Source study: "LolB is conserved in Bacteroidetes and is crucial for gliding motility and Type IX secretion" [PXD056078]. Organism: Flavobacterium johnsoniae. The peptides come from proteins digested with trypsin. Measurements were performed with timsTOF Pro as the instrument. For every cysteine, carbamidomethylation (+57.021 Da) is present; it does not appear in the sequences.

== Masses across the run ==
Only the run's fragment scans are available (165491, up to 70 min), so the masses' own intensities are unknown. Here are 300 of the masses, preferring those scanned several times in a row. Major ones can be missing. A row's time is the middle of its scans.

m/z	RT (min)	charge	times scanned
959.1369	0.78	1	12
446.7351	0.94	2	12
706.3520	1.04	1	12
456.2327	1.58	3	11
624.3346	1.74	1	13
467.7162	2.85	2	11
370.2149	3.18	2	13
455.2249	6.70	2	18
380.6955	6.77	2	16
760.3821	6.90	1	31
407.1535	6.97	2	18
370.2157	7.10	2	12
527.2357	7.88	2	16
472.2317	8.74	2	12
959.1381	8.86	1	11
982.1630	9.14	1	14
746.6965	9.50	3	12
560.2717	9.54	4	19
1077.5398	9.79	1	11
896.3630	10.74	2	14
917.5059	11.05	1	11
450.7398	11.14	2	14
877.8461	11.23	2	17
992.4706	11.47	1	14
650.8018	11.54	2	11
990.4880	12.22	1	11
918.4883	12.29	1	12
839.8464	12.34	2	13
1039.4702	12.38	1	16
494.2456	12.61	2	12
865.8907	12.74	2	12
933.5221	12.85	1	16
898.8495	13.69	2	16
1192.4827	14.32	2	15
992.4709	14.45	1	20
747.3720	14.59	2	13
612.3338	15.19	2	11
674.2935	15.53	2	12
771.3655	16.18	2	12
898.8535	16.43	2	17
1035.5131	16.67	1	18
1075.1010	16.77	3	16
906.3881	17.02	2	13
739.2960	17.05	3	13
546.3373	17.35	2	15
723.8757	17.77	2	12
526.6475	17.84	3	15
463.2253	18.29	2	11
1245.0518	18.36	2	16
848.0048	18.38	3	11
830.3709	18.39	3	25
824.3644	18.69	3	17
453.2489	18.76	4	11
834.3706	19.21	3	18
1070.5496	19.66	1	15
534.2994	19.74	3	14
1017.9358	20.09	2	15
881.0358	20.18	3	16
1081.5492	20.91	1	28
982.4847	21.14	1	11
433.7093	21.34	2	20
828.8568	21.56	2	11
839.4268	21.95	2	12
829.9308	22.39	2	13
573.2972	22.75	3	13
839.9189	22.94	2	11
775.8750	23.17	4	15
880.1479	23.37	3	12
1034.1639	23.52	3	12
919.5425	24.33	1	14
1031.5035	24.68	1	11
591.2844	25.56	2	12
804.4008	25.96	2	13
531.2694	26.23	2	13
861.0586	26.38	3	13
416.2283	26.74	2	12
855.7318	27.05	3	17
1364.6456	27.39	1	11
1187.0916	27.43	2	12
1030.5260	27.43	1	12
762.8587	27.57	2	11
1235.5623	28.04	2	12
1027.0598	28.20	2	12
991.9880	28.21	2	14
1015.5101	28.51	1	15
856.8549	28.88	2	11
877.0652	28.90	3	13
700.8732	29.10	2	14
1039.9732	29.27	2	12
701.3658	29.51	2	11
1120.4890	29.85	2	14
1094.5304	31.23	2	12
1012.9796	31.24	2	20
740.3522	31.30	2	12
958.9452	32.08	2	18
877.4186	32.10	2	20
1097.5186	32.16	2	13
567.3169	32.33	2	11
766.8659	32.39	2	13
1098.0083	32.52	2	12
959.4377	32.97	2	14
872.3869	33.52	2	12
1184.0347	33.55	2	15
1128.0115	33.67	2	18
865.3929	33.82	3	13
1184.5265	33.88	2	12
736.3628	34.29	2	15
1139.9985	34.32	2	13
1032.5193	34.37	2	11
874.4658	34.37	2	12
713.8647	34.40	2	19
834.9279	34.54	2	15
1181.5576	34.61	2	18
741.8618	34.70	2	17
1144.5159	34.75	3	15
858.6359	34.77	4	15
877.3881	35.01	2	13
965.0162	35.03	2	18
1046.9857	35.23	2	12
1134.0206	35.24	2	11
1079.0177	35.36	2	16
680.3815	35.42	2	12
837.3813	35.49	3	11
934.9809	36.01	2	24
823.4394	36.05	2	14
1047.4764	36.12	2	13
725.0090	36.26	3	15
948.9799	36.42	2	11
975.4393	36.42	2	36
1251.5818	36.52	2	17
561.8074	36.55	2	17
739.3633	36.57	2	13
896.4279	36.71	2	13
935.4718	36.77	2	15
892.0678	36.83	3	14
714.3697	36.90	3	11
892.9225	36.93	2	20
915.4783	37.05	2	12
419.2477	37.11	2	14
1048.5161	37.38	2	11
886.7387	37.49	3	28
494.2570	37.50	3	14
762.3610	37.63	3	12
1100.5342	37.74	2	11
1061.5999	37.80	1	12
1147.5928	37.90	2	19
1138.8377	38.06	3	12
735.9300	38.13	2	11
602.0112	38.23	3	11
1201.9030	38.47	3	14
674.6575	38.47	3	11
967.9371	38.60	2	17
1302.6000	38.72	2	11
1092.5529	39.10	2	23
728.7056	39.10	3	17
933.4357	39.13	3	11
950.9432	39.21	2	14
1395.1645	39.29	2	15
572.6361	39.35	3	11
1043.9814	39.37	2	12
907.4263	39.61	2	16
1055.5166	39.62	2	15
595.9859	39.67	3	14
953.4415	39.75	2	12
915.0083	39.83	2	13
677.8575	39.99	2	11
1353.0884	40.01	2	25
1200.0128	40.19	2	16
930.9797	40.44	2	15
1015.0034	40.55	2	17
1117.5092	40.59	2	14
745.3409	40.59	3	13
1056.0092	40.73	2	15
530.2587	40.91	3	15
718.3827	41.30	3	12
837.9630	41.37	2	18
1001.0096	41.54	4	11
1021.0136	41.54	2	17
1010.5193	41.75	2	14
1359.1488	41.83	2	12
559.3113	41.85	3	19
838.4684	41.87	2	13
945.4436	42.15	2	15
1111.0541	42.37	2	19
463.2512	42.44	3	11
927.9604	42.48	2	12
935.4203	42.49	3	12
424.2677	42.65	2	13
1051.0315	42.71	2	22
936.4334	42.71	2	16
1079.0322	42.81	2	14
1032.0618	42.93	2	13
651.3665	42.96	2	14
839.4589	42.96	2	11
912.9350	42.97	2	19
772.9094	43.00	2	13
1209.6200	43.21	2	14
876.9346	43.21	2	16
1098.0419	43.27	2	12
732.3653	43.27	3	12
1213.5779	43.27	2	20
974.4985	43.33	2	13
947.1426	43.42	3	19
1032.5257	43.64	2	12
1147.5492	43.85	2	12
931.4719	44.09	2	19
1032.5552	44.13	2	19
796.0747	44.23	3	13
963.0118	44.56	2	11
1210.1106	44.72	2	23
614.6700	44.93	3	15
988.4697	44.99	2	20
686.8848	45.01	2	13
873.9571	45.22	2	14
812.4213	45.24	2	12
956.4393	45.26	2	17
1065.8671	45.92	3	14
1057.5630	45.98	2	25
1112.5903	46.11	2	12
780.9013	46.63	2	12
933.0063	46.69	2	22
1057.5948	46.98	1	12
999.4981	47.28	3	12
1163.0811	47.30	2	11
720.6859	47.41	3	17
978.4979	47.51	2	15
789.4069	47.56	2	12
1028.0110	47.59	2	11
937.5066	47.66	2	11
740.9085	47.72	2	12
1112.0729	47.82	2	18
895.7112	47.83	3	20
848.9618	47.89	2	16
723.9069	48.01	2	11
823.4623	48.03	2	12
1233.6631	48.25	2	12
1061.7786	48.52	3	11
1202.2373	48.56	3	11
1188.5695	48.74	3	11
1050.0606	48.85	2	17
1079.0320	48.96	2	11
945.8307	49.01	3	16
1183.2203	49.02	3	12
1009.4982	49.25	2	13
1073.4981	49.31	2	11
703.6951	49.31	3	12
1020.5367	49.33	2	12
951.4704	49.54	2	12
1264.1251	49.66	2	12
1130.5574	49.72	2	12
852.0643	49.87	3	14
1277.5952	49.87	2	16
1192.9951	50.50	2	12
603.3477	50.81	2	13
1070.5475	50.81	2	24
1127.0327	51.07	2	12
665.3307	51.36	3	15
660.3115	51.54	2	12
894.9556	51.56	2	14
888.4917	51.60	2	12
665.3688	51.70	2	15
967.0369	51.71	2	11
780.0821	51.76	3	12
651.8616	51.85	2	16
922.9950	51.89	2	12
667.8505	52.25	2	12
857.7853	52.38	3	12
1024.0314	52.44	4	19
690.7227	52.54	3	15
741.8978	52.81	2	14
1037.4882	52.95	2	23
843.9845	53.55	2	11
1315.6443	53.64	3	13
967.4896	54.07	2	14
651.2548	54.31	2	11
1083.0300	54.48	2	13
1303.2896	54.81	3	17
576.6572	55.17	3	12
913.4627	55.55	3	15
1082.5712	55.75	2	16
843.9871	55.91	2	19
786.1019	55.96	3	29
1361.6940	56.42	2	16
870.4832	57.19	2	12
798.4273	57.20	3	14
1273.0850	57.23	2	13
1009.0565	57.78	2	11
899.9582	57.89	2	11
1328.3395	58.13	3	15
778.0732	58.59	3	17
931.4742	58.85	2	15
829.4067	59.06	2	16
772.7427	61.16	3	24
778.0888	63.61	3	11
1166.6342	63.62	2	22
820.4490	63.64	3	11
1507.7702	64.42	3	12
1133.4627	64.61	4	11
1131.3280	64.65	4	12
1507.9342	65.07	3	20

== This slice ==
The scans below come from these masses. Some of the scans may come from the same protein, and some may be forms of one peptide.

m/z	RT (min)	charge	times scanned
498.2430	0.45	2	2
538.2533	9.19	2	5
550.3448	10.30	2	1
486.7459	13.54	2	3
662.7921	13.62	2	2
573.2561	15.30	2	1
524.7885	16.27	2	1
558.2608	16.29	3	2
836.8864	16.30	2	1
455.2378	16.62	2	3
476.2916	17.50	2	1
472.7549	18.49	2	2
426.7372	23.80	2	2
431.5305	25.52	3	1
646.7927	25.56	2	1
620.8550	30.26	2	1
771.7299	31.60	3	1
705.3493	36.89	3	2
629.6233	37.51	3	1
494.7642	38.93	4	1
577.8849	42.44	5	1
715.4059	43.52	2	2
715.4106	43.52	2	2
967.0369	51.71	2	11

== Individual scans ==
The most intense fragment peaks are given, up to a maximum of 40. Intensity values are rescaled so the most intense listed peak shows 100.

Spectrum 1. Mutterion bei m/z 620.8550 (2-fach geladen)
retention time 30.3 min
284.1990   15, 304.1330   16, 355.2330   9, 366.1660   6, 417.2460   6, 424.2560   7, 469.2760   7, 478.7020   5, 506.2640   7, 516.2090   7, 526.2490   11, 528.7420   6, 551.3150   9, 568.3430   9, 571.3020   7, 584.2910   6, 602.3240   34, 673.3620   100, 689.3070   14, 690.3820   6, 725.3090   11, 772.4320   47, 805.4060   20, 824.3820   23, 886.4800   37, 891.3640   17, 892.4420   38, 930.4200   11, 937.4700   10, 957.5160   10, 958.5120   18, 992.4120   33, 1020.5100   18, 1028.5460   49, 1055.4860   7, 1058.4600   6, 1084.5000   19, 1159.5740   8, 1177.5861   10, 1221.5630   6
Top candidate: VALANRNQQVK - strong, 85%
Labelled peaks: b3 (284.20); b4 (355.23); b5 (469.28); y6 (772.43); y7 (886.48); y8 (957.52)

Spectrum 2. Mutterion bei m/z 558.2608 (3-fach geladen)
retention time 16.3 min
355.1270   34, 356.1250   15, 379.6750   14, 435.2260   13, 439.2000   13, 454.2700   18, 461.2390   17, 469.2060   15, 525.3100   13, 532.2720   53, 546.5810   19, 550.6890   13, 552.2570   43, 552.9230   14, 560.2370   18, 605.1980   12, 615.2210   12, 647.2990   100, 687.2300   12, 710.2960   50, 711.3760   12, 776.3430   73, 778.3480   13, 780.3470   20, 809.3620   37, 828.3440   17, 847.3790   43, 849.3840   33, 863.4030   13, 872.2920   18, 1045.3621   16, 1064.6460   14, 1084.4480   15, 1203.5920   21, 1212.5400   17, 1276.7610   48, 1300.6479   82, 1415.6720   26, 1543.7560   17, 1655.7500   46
Top candidate: QEDPKEVAEDANEAK - very strong, 99%
Labelled peaks: b3-18 (355.13); y7-18(2+) (379.68); PKEV internal (454.27); y4 (461.24); y5 (532.27); prec-18(3+) (552.26); y6 (647.30); b6-17 (710.30); y7 (776.34); b7-17 (809.36); y8 (847.38); y11 (1203.59); b11 (1212.54); y12 (1300.65); y13 (1415.67)

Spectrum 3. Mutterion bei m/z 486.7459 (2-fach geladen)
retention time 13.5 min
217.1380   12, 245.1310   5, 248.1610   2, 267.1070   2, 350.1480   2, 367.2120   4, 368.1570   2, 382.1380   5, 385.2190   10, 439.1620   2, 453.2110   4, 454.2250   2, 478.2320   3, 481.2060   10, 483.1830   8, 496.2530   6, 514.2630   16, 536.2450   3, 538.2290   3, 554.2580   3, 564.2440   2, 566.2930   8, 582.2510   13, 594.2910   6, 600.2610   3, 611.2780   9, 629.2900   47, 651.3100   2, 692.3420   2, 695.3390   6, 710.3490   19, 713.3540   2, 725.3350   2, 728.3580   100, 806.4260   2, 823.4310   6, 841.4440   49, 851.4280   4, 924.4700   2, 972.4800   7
Top candidate: MLVDEHTK - very strong, 99%
Labelled peaks: a2 (217.14); b2 (245.13); y2 (248.16); EH internal (267.11); EHT-18 internal (350.15); y3-18 (367.21); EHT internal (368.16); DEH internal (382.14); y3 (385.22); prec-17(2+) (478.23); VDEH internal (481.21); DEHT internal (483.18); y4-18 (496.25); y4 (514.26); y5-18 (611.28); y5 (629.29); y6-18 (710.35); b6 (725.34); y6 (728.36); y7-18 (823.43); y7 (841.44); prec (972.48)

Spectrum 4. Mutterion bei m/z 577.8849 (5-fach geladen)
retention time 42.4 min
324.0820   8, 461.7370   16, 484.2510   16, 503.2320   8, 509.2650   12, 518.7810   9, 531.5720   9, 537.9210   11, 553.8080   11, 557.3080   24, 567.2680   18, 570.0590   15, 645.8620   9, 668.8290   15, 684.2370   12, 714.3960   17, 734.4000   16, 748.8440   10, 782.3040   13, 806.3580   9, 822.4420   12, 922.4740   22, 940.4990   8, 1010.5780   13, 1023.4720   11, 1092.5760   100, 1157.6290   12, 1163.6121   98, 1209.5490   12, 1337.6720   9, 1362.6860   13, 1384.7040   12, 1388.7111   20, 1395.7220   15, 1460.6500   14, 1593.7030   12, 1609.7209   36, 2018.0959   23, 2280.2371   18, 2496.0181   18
Top candidate: DAHDEDVKLWATNNIAGLTSHLEHAK - strong, 90%
Labelled peaks: y8(2+) (461.74); y4 (484.25); b9-18(2+) (503.23); y6 (734.40); y8 (922.47); b9 (1023.47); y10 (1092.58); y11 (1163.61); b10 (1209.55); b14 (1609.72)

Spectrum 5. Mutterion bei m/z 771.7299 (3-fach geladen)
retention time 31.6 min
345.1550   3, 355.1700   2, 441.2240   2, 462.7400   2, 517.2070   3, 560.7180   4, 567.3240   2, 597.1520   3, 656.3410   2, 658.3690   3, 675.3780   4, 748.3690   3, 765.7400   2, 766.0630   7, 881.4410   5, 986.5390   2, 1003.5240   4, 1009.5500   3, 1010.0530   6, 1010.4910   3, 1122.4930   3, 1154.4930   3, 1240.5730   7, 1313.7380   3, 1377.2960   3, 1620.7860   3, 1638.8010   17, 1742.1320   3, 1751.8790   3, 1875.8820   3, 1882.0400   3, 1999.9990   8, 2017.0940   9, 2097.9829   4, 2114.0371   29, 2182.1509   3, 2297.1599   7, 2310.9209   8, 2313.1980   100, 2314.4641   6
Top candidate: AKNFTLPTSLTEEGQEEYKK - strong, 90%
Labelled peaks: y7(2+) (441.22); y4 (567.32); b6-17 (658.37); b6 (675.38); prec-17(3+) (766.06); y7 (881.44); y8 (1010.49); y9-17 (1122.49); y10 (1240.57); y14-18 (1620.79); y14 (1638.80); y15 (1751.88); b17 (1875.88); y17 (2000.00); y18 (2114.04)

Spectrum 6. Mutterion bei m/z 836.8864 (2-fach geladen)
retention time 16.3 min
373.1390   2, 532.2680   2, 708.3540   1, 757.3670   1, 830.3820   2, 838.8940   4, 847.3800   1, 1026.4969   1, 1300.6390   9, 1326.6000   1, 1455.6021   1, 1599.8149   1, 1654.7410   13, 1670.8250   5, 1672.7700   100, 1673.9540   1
Same neutral mass as scan 2, at another charge and at about the same time. The peaks in common include that scan's y5, y8 and y12.
Top candidate: QEDPKEVAEDANEAK - strong, 90%
Labelled peaks: b3 (373.14); y5 (532.27); y8 (847.38); y12 (1300.64); b12 (1326.60); b13 (1455.60); prec (1672.77)

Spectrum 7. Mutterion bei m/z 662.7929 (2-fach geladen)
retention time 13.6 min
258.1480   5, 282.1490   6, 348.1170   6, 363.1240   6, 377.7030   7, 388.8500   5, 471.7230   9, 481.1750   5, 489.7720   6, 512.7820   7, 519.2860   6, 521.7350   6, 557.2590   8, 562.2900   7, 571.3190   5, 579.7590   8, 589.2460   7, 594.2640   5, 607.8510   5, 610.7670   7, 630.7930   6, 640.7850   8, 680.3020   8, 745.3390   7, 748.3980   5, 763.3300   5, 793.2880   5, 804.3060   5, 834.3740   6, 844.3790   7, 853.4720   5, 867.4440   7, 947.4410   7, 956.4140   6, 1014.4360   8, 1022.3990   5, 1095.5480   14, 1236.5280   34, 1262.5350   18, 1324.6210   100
Top candidate: FADM[Oxidation]M[Oxidation]IDGHQK - weak, 60%
Labelled peaks: y2-17 (258.15); b4 (481.18); y10(2+) (589.25)

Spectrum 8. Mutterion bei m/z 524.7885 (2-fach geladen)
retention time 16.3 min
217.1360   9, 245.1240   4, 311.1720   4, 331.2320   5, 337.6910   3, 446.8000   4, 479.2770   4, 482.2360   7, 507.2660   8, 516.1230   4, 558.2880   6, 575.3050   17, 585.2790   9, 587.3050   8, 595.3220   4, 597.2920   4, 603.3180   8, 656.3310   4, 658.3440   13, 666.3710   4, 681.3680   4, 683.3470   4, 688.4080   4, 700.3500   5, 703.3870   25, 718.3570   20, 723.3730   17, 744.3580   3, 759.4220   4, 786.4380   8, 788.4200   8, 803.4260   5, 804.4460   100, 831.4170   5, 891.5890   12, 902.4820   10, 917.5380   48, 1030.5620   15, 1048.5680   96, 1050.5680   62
Top candidate: MLTKEDIAK - very strong, 99%
Labelled peaks: a2 (217.14); y3 (331.23); y5-17 (558.29); y5 (575.31); b5 (603.32); y6 (703.39); b6 (718.36); y7-18 (786.44); y7 (804.45); b7 (831.42); b8 (902.48); y8 (917.54); prec (1048.57)

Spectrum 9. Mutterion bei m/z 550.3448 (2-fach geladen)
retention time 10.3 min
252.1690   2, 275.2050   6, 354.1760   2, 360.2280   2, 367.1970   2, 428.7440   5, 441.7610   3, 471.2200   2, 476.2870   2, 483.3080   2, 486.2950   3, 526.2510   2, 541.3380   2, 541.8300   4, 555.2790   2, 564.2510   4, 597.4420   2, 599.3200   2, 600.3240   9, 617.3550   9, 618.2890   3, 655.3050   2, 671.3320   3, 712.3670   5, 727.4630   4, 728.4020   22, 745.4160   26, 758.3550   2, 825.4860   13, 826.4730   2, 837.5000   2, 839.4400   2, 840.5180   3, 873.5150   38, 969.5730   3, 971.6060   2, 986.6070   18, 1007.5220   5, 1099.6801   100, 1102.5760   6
Top candidate: LLKQNLDKK - strong, 85%
Labelled peaks: y2 (275.21); y7-17(2+) (428.74); QNLD internal (471.22); y4-17 (486.30); prec-18(2+) (541.34); prec-17(2+) (541.83); y5-17 (600.32); y5 (617.36); y6-17 (728.40); y6 (745.42); b7 (825.49); y7 (873.52); y8-17 (969.57); y8 (986.61); prec (1099.68)

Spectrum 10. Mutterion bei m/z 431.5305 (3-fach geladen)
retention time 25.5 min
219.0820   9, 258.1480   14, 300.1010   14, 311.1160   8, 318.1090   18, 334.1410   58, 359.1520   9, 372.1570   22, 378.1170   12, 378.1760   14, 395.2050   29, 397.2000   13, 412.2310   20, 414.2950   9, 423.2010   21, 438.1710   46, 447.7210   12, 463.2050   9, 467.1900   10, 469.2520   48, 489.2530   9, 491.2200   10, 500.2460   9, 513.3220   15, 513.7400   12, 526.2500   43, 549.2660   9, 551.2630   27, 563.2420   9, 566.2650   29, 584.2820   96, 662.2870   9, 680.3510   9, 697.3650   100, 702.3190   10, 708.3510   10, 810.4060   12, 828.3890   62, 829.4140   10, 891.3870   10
Top candidate: FADMMIDGHQK - very strong, 99%
Labelled peaks: y2-17 (258.15); b3 (334.14); DMM internal (378.12); y3-17 (395.21); y3 (412.23); IDGH internal (423.20); DGHQ internal (438.17); y4 (469.25); y5-18 (566.27); y5 (584.28); y6 (697.37)

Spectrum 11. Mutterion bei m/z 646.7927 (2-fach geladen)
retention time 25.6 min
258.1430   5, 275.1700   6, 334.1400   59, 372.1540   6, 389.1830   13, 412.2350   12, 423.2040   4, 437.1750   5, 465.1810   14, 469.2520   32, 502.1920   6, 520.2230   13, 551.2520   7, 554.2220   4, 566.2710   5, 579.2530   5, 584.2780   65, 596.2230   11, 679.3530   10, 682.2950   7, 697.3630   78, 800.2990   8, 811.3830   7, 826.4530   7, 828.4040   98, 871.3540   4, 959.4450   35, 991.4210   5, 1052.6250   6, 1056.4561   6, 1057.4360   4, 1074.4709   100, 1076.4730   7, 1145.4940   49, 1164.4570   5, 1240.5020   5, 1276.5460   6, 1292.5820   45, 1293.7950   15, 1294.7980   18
Same neutral mass as scan 10, in a different charge state and at about the same time. The peaks in common include that scan's b3, y3, y4, y5 and y6.
Top candidate: FADMMIDGHQK - very strong, 99%
Labelled peaks: y2-17 (258.14); y2 (275.17); b3 (334.14); y3 (412.24); b4 (465.18); y4 (469.25); y5-18 (566.27); y5 (584.28); b5 (596.22); y6-18 (679.35); y6 (697.36); y7-17 (811.38); y7 (828.40); y8 (959.45); y9-18 (1056.46); y9-17 (1057.44); y9 (1074.47); prec (1292.58)

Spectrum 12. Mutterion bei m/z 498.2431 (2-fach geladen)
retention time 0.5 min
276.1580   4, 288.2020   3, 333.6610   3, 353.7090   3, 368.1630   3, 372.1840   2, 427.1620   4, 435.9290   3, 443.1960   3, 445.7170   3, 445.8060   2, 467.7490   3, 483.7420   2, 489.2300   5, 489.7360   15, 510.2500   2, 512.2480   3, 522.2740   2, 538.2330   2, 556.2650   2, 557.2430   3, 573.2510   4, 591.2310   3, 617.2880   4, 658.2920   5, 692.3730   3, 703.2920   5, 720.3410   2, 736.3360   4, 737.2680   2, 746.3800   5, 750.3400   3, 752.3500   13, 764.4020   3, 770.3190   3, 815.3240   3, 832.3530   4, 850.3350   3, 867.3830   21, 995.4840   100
Top candidate: KDQNSFEK - moderate, 70%
Labelled peaks: y2 (276.16); y6-17(2+) (368.16); b3 (372.18); prec-18(2+) (489.23); prec-17(2+) (489.74); y4 (510.25); b5 (573.25); b6-17 (703.29); b6 (720.34); y6 (752.35); b7-17 (832.35); y7 (867.38)

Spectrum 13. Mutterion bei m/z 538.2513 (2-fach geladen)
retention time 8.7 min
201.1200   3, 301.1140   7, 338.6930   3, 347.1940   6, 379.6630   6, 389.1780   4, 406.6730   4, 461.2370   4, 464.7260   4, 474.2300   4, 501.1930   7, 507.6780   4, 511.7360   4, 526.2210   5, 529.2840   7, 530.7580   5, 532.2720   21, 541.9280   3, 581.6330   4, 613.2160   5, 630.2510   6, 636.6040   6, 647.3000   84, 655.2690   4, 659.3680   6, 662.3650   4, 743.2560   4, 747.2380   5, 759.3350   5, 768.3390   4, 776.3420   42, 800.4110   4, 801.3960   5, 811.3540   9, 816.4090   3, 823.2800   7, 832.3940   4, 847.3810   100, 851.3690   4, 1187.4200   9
Relative to scan 2, this peptide measures about 597.27 Da lighter. Recurring here: scan 2's y4, y5, y6, y7 and y8.
Top candidate: EVAEDANEAK - very strong, 99%
Labelled peaks: DAN internal (301.11); y3 (347.19); y4 (461.24); y9-18(2+) (464.73); b5-18 (526.22); y5 (532.27); y6 (647.30); y7 (776.34); y8 (847.38)

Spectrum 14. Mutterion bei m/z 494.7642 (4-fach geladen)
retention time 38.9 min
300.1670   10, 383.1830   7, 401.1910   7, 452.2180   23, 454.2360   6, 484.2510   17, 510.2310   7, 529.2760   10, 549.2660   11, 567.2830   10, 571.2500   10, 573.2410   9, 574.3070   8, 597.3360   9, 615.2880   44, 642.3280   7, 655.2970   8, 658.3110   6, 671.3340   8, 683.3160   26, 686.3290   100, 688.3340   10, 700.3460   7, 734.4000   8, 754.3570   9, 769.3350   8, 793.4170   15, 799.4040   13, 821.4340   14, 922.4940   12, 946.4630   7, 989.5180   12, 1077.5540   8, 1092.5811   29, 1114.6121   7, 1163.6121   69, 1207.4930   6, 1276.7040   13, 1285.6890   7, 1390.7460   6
Against scan 4, the neutral mass is about 909.36 Da lighter. Recurring here: scan 4's y4, y6, y10 and y11. Moved by the same mass: scan 4's b14 to 700.35 (b6 here).
Top candidate: LWATNNIAGLTSHLEHAK - very strong, 99%
Labelled peaks: b2 (300.17); b4-18 (454.24); y4 (484.25); y5 (597.34); b6-17 (683.32); b6 (700.35); y6 (734.40); y7 (821.43); y10 (1092.58); y11 (1163.61); y12 (1276.70); y13 (1390.75)

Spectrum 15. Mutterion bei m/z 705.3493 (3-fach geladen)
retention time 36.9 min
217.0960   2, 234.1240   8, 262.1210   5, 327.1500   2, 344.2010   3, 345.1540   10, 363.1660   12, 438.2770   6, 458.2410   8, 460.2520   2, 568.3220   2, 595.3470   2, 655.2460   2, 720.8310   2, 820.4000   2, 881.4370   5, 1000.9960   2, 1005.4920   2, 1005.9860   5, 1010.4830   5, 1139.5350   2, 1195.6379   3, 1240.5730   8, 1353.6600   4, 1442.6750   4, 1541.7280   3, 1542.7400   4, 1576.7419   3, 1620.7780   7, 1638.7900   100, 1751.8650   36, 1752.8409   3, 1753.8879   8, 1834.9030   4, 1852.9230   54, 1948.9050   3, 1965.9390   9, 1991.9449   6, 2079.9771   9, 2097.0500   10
Relative to scan 5, this peptide measures about 199.14 Da lighter. Shared peaks include that scan's y7, y8, y10, y14 and y15.
Top candidate: NFTLPTSLTEEGQEEYKK - very strong, 99%
Labelled peaks: a2 (234.12); b2 (262.12); b3-18 (345.15); b3 (363.17); y3 (438.28); b4-18 (458.24); y7 (881.44); y8 (1010.48); y9 (1139.54); y10 (1240.57); y11 (1353.66); y13 (1541.73); y13 13C (1542.74); y14-18 (1620.78); y14 (1638.79); y15 (1751.87); y16-18 (1834.90); y16 (1852.92)

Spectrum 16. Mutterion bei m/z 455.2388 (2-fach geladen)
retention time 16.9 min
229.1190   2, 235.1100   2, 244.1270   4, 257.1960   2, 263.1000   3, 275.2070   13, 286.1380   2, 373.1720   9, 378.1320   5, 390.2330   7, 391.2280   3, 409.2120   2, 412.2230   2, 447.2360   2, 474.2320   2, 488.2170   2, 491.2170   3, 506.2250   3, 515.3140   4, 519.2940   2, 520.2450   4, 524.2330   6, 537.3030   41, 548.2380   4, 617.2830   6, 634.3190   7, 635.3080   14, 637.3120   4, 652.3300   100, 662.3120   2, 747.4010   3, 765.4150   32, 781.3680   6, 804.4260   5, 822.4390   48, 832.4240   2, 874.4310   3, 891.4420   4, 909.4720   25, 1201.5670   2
Top candidate: SGLDFDKK - very strong, 99%
Labelled peaks: LD internal (229.12); DK internal (244.13); y2-18 (257.20); y2 (275.21); GLD internal (286.14); b4 (373.17); DFD internal (378.13); y3 (390.23); LDFD internal (491.22); DFDK internal (506.23); y4-18 (519.29); b5 (520.25); y4 (537.30); y5-18 (634.32); y5-17 (635.31); y5 (652.33); y6-18 (747.40); y6 (765.42); y7-18 (804.43); y7 (822.44); prec (909.47)

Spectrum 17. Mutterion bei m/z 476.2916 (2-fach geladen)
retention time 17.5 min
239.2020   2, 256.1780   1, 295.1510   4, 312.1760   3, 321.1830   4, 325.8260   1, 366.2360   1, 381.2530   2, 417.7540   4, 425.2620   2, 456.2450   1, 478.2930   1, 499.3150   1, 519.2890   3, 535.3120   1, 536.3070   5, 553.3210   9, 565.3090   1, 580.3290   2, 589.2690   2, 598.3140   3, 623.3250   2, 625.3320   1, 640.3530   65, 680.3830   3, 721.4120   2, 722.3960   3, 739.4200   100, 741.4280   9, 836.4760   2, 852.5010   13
Top candidate: unidentified

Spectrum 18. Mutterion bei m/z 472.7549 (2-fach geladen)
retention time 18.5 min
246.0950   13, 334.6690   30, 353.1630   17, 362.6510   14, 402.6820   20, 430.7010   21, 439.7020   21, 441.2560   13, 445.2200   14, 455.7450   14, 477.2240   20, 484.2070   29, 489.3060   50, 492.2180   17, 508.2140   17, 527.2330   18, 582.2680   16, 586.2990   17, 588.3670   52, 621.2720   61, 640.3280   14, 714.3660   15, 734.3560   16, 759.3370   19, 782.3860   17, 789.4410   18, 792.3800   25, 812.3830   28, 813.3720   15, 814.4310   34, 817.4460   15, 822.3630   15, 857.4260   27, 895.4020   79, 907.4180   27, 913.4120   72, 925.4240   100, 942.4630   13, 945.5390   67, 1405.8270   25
Top candidate: S[Dehydrated]ASEVSALAK - very weak, 15% or SAS[Dehydrated]EVSALAK - very weak, 15% or SASE[Dehydrated]VSALAK - very weak, 10%
The site of the modification is ambiguous.
Labelled peaks (first sequence): y5 (489.31); y6 (588.37)

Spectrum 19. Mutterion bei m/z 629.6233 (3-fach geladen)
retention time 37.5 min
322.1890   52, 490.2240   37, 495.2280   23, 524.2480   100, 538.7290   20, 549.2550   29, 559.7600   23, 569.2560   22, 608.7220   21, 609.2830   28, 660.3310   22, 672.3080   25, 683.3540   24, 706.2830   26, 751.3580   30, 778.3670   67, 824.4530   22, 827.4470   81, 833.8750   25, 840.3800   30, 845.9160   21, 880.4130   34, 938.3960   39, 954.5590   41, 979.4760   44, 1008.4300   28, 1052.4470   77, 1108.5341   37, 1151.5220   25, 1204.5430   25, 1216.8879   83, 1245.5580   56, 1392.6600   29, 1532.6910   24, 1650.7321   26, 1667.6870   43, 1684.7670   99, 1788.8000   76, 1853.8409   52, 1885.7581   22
Top candidate: TTEYFHEVENISDFR - very strong, 99%
Labelled peaks: y2 (322.19); b8-18(2+) (495.23); y4 (524.25); y12(2+) (778.37); y13-18(2+) (833.88); y7 (880.41); y9 (1108.53); y11 (1392.66); y13 (1684.77)

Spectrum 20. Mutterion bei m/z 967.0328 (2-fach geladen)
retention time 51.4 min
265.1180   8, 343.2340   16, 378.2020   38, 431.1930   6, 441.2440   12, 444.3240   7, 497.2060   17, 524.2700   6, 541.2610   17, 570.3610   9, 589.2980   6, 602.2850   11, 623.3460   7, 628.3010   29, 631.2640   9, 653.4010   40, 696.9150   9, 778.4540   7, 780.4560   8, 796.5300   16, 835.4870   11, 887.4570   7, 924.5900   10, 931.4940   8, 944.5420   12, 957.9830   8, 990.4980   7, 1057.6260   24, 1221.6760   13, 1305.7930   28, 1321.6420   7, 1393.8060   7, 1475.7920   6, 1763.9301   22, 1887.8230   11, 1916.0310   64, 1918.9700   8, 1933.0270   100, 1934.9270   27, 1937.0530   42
Top candidate: TYIYSPNGIQLLNIPVK - strong, 90%
Labelled peaks: b2 (265.12); y3 (343.23); b3 (378.20); b4 (541.26); y5 (570.36); b5 (628.30); y12(2+) (653.40); y13(2+) (696.92); y14(2+) (778.45); y7 (796.53); y8 (924.59); y12 (1305.79)

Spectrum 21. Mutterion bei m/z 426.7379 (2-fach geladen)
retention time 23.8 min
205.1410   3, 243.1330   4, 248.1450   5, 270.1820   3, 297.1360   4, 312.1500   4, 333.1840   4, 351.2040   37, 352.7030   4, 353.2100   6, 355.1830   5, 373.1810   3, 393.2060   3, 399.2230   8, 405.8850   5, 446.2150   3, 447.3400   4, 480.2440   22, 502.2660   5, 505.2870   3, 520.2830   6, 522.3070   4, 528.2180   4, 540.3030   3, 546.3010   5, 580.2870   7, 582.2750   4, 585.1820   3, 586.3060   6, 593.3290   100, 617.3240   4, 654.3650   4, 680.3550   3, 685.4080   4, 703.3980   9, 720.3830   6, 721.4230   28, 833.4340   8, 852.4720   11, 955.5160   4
Top candidate: MKLEFGK - very strong, 98%
Labelled peaks: LE internal (243.13); y3 (351.20); y6-17(2+) (352.70); y4 (480.24); b4 (502.27); y5 (593.33); y6 (721.42)

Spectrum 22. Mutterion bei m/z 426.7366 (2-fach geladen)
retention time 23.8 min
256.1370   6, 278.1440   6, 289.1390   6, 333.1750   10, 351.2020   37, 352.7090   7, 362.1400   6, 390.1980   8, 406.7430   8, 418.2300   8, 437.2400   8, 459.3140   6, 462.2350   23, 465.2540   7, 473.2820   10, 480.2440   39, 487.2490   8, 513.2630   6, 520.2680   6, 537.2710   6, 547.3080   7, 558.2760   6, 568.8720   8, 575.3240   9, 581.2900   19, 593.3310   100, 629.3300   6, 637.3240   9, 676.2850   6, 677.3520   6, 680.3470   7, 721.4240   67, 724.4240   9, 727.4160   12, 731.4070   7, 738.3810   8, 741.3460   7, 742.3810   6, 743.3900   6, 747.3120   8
Same precursor as scan 21 and at about the same time. Recurring here: that scan's y3, y4, y5 and y6.
Top candidate: MKLEFGK - very strong, 99%
Labelled peaks: y3 (351.20); y6-17(2+) (352.71); prec-17(2+) (418.23); y4-18 (462.24); y4 (480.24); y5-18 (575.32); y5 (593.33); y6 (721.42)

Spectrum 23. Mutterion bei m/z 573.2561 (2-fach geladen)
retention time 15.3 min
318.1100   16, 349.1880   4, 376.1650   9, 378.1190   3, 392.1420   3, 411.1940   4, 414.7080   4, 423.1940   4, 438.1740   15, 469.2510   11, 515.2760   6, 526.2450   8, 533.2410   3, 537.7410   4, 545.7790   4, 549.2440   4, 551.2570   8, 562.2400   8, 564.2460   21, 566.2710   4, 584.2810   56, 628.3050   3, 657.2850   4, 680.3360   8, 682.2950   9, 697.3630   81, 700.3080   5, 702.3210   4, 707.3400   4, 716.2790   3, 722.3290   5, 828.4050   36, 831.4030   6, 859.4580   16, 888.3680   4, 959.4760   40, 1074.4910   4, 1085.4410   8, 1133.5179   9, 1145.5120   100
Compared with scan 10, this peptide measures about 147.07 Da lighter. Recurring here: scan 10's y4, y5 and y6.
Top candidate: ADMMIDGHQK - very strong, 99%
Labelled peaks: b3 (318.11); y6(2+) (349.19); DMM internal (378.12); y7(2+) (414.71); DGHQ internal (438.17); y4 (469.25); y9(2+) (537.74); b5 (562.24); prec-18(2+) (564.25); y5-18 (566.27); y5 (584.28); y6-17 (680.34); y6 (697.36); b7-18 (716.28); y7 (828.41); y9 (1074.49); prec (1145.51)

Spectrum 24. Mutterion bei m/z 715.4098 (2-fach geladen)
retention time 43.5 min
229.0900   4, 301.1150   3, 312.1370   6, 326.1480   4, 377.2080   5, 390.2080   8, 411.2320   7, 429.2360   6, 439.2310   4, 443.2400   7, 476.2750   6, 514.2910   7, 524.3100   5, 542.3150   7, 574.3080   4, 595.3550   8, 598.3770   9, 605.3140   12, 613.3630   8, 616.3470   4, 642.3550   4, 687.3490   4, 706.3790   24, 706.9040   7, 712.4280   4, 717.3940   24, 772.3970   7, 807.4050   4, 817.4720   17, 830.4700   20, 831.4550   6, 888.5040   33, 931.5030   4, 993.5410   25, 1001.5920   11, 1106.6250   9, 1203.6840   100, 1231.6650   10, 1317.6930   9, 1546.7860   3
Top candidate: VVTELAVLEVTEK - very strong, 99%
Labelled peaks: y3 (377.21); b4-18 (411.23); b4 (429.24); y4 (476.28); b5-18 (524.31); b5 (542.32); b6-18 (595.36); y5 (605.31); b6 (613.36); y11(2+) (616.35); prec-17(2+) (706.90); b7 (712.43); y7 (817.47); y8 (888.50); y9 (1001.59); y11 (1231.67)

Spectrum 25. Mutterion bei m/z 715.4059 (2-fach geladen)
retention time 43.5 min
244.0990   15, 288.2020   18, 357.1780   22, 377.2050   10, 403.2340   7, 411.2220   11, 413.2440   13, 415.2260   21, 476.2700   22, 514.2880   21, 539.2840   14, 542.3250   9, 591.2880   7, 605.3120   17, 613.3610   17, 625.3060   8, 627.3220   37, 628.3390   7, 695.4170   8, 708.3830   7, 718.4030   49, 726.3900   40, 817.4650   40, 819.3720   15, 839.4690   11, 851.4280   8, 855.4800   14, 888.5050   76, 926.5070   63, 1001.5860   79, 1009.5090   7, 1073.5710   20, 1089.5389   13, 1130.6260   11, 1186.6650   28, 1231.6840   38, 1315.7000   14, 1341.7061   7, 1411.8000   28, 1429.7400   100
Same precursor as scan 24 and at about the same time. The peaks in common include scan 24's b6, y3, y4, y5, y7, y8, y9 and y11.
Top candidate: VVTELAVLEVTEK - very strong, 99%
Labelled peaks: y3 (377.21); b4-18 (411.22); y4 (476.27); b5 (542.33); y5 (605.31); b6 (613.36); y6 (718.40); y7 (817.47); y8 (888.51); y9 (1001.59); y10 (1130.63); y11 (1231.68)

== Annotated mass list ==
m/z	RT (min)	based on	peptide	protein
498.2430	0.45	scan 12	KDQNSFEK (uncertain)	WbqC-like protein family protein (A0A1M5KS47), if the peptide is right
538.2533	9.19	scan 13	EVAEDANEAK	Putative membrane protein (A0A1M5ML25)
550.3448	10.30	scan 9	LLKQNLDKK	Putative membrane protein (A0A1M5ML25)
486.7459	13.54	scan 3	MLVDEHTK	Putative membrane protein (A0A1M5ML25)
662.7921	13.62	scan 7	FADM[Oxidation]M[Oxidation]IDGHQK (uncertain)	Putative membrane protein (A0A1M5ML25), if the peptide is right
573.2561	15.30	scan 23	ADMMIDGHQK	Putative membrane protein (A0A1M5ML25)
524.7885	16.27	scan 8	MLTKEDIAK	3-oxoacid CoA-transferase subunit B (A0A1M5RBM8)
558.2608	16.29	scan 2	QEDPKEVAEDANEAK	Putative membrane protein (A0A1M5ML25)
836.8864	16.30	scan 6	QEDPKEVAEDANEAK	Putative membrane protein (A0A1M5ML25)
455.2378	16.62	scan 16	SGLDFDKK	Putative membrane protein (A0A1M5ML25)
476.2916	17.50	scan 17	no label	-
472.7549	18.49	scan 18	S[Dehydrated]ASEVSALAK (only a guess)	Putative membrane protein (A0A1M5ML25), if the peptide is right
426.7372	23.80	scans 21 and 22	MKLEFGK	WbqC-like protein family protein (A0A1M5KS47)
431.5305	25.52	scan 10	FADMMIDGHQK	Putative membrane protein (A0A1M5ML25)
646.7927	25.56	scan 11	FADMMIDGHQK	Putative membrane protein (A0A1M5ML25)
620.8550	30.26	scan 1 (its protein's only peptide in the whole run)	VALANRNQQVK	Uncharacterized protein (A0A1M5FVY6) (rests on one peptide)
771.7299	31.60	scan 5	AKNFTLPTSLTEEGQEEYKK	Putative membrane protein (A0A1M5ML25)
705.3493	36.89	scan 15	NFTLPTSLTEEGQEEYKK	Putative membrane protein (A0A1M5ML25)
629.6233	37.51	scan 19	TTEYFHEVENISDFR	WbqC-like protein family protein (A0A1M5KS47)
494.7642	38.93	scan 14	LWATNNIAGLTSHLEHAK	Putative membrane protein (A0A1M5ML25)
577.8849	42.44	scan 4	DAHDEDVKLWATNNIAGLTSHLEHAK	Putative membrane protein (A0A1M5ML25)
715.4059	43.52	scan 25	VVTELAVLEVTEK	3-oxoacid CoA-transferase subunit B (A0A1M5RBM8)
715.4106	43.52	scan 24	VVTELAVLEVTEK	3-oxoacid CoA-transferase subunit B (A0A1M5RBM8)
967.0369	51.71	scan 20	TYIYSPNGIQLLNIPVK	WbqC-like protein family protein (A0A1M5KS47)

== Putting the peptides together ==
- Scans 2, 3, 4, 5, 6, 9, 10, 11, 13, 14, 15, 16 and 23: 11 peptides of Putative membrane protein (SAMN05444388_104212, A0A1M5ML25). These scans cover residues 30-44, 90-97, 108-127, 132-150 and 161-195 of its 195 residues. Scans 7 and 18 may belong here too.
- Scans 8, 24 and 25: 2 peptides of 3-oxoacid CoA-transferase subunit B (SAMN05444388_10884, A0A1M5RBM8). These scans cover residues 1-9 and 170-182 of its 217 residues.
- Scans 19, 20, 21 and 22: 3 peptides of WbqC-like protein family protein (SAMN05444388_103190, A0A1M5KS47). These scans cover residues 42-58 and 131-152 of its 204 residues. Scan 12 may belong here too.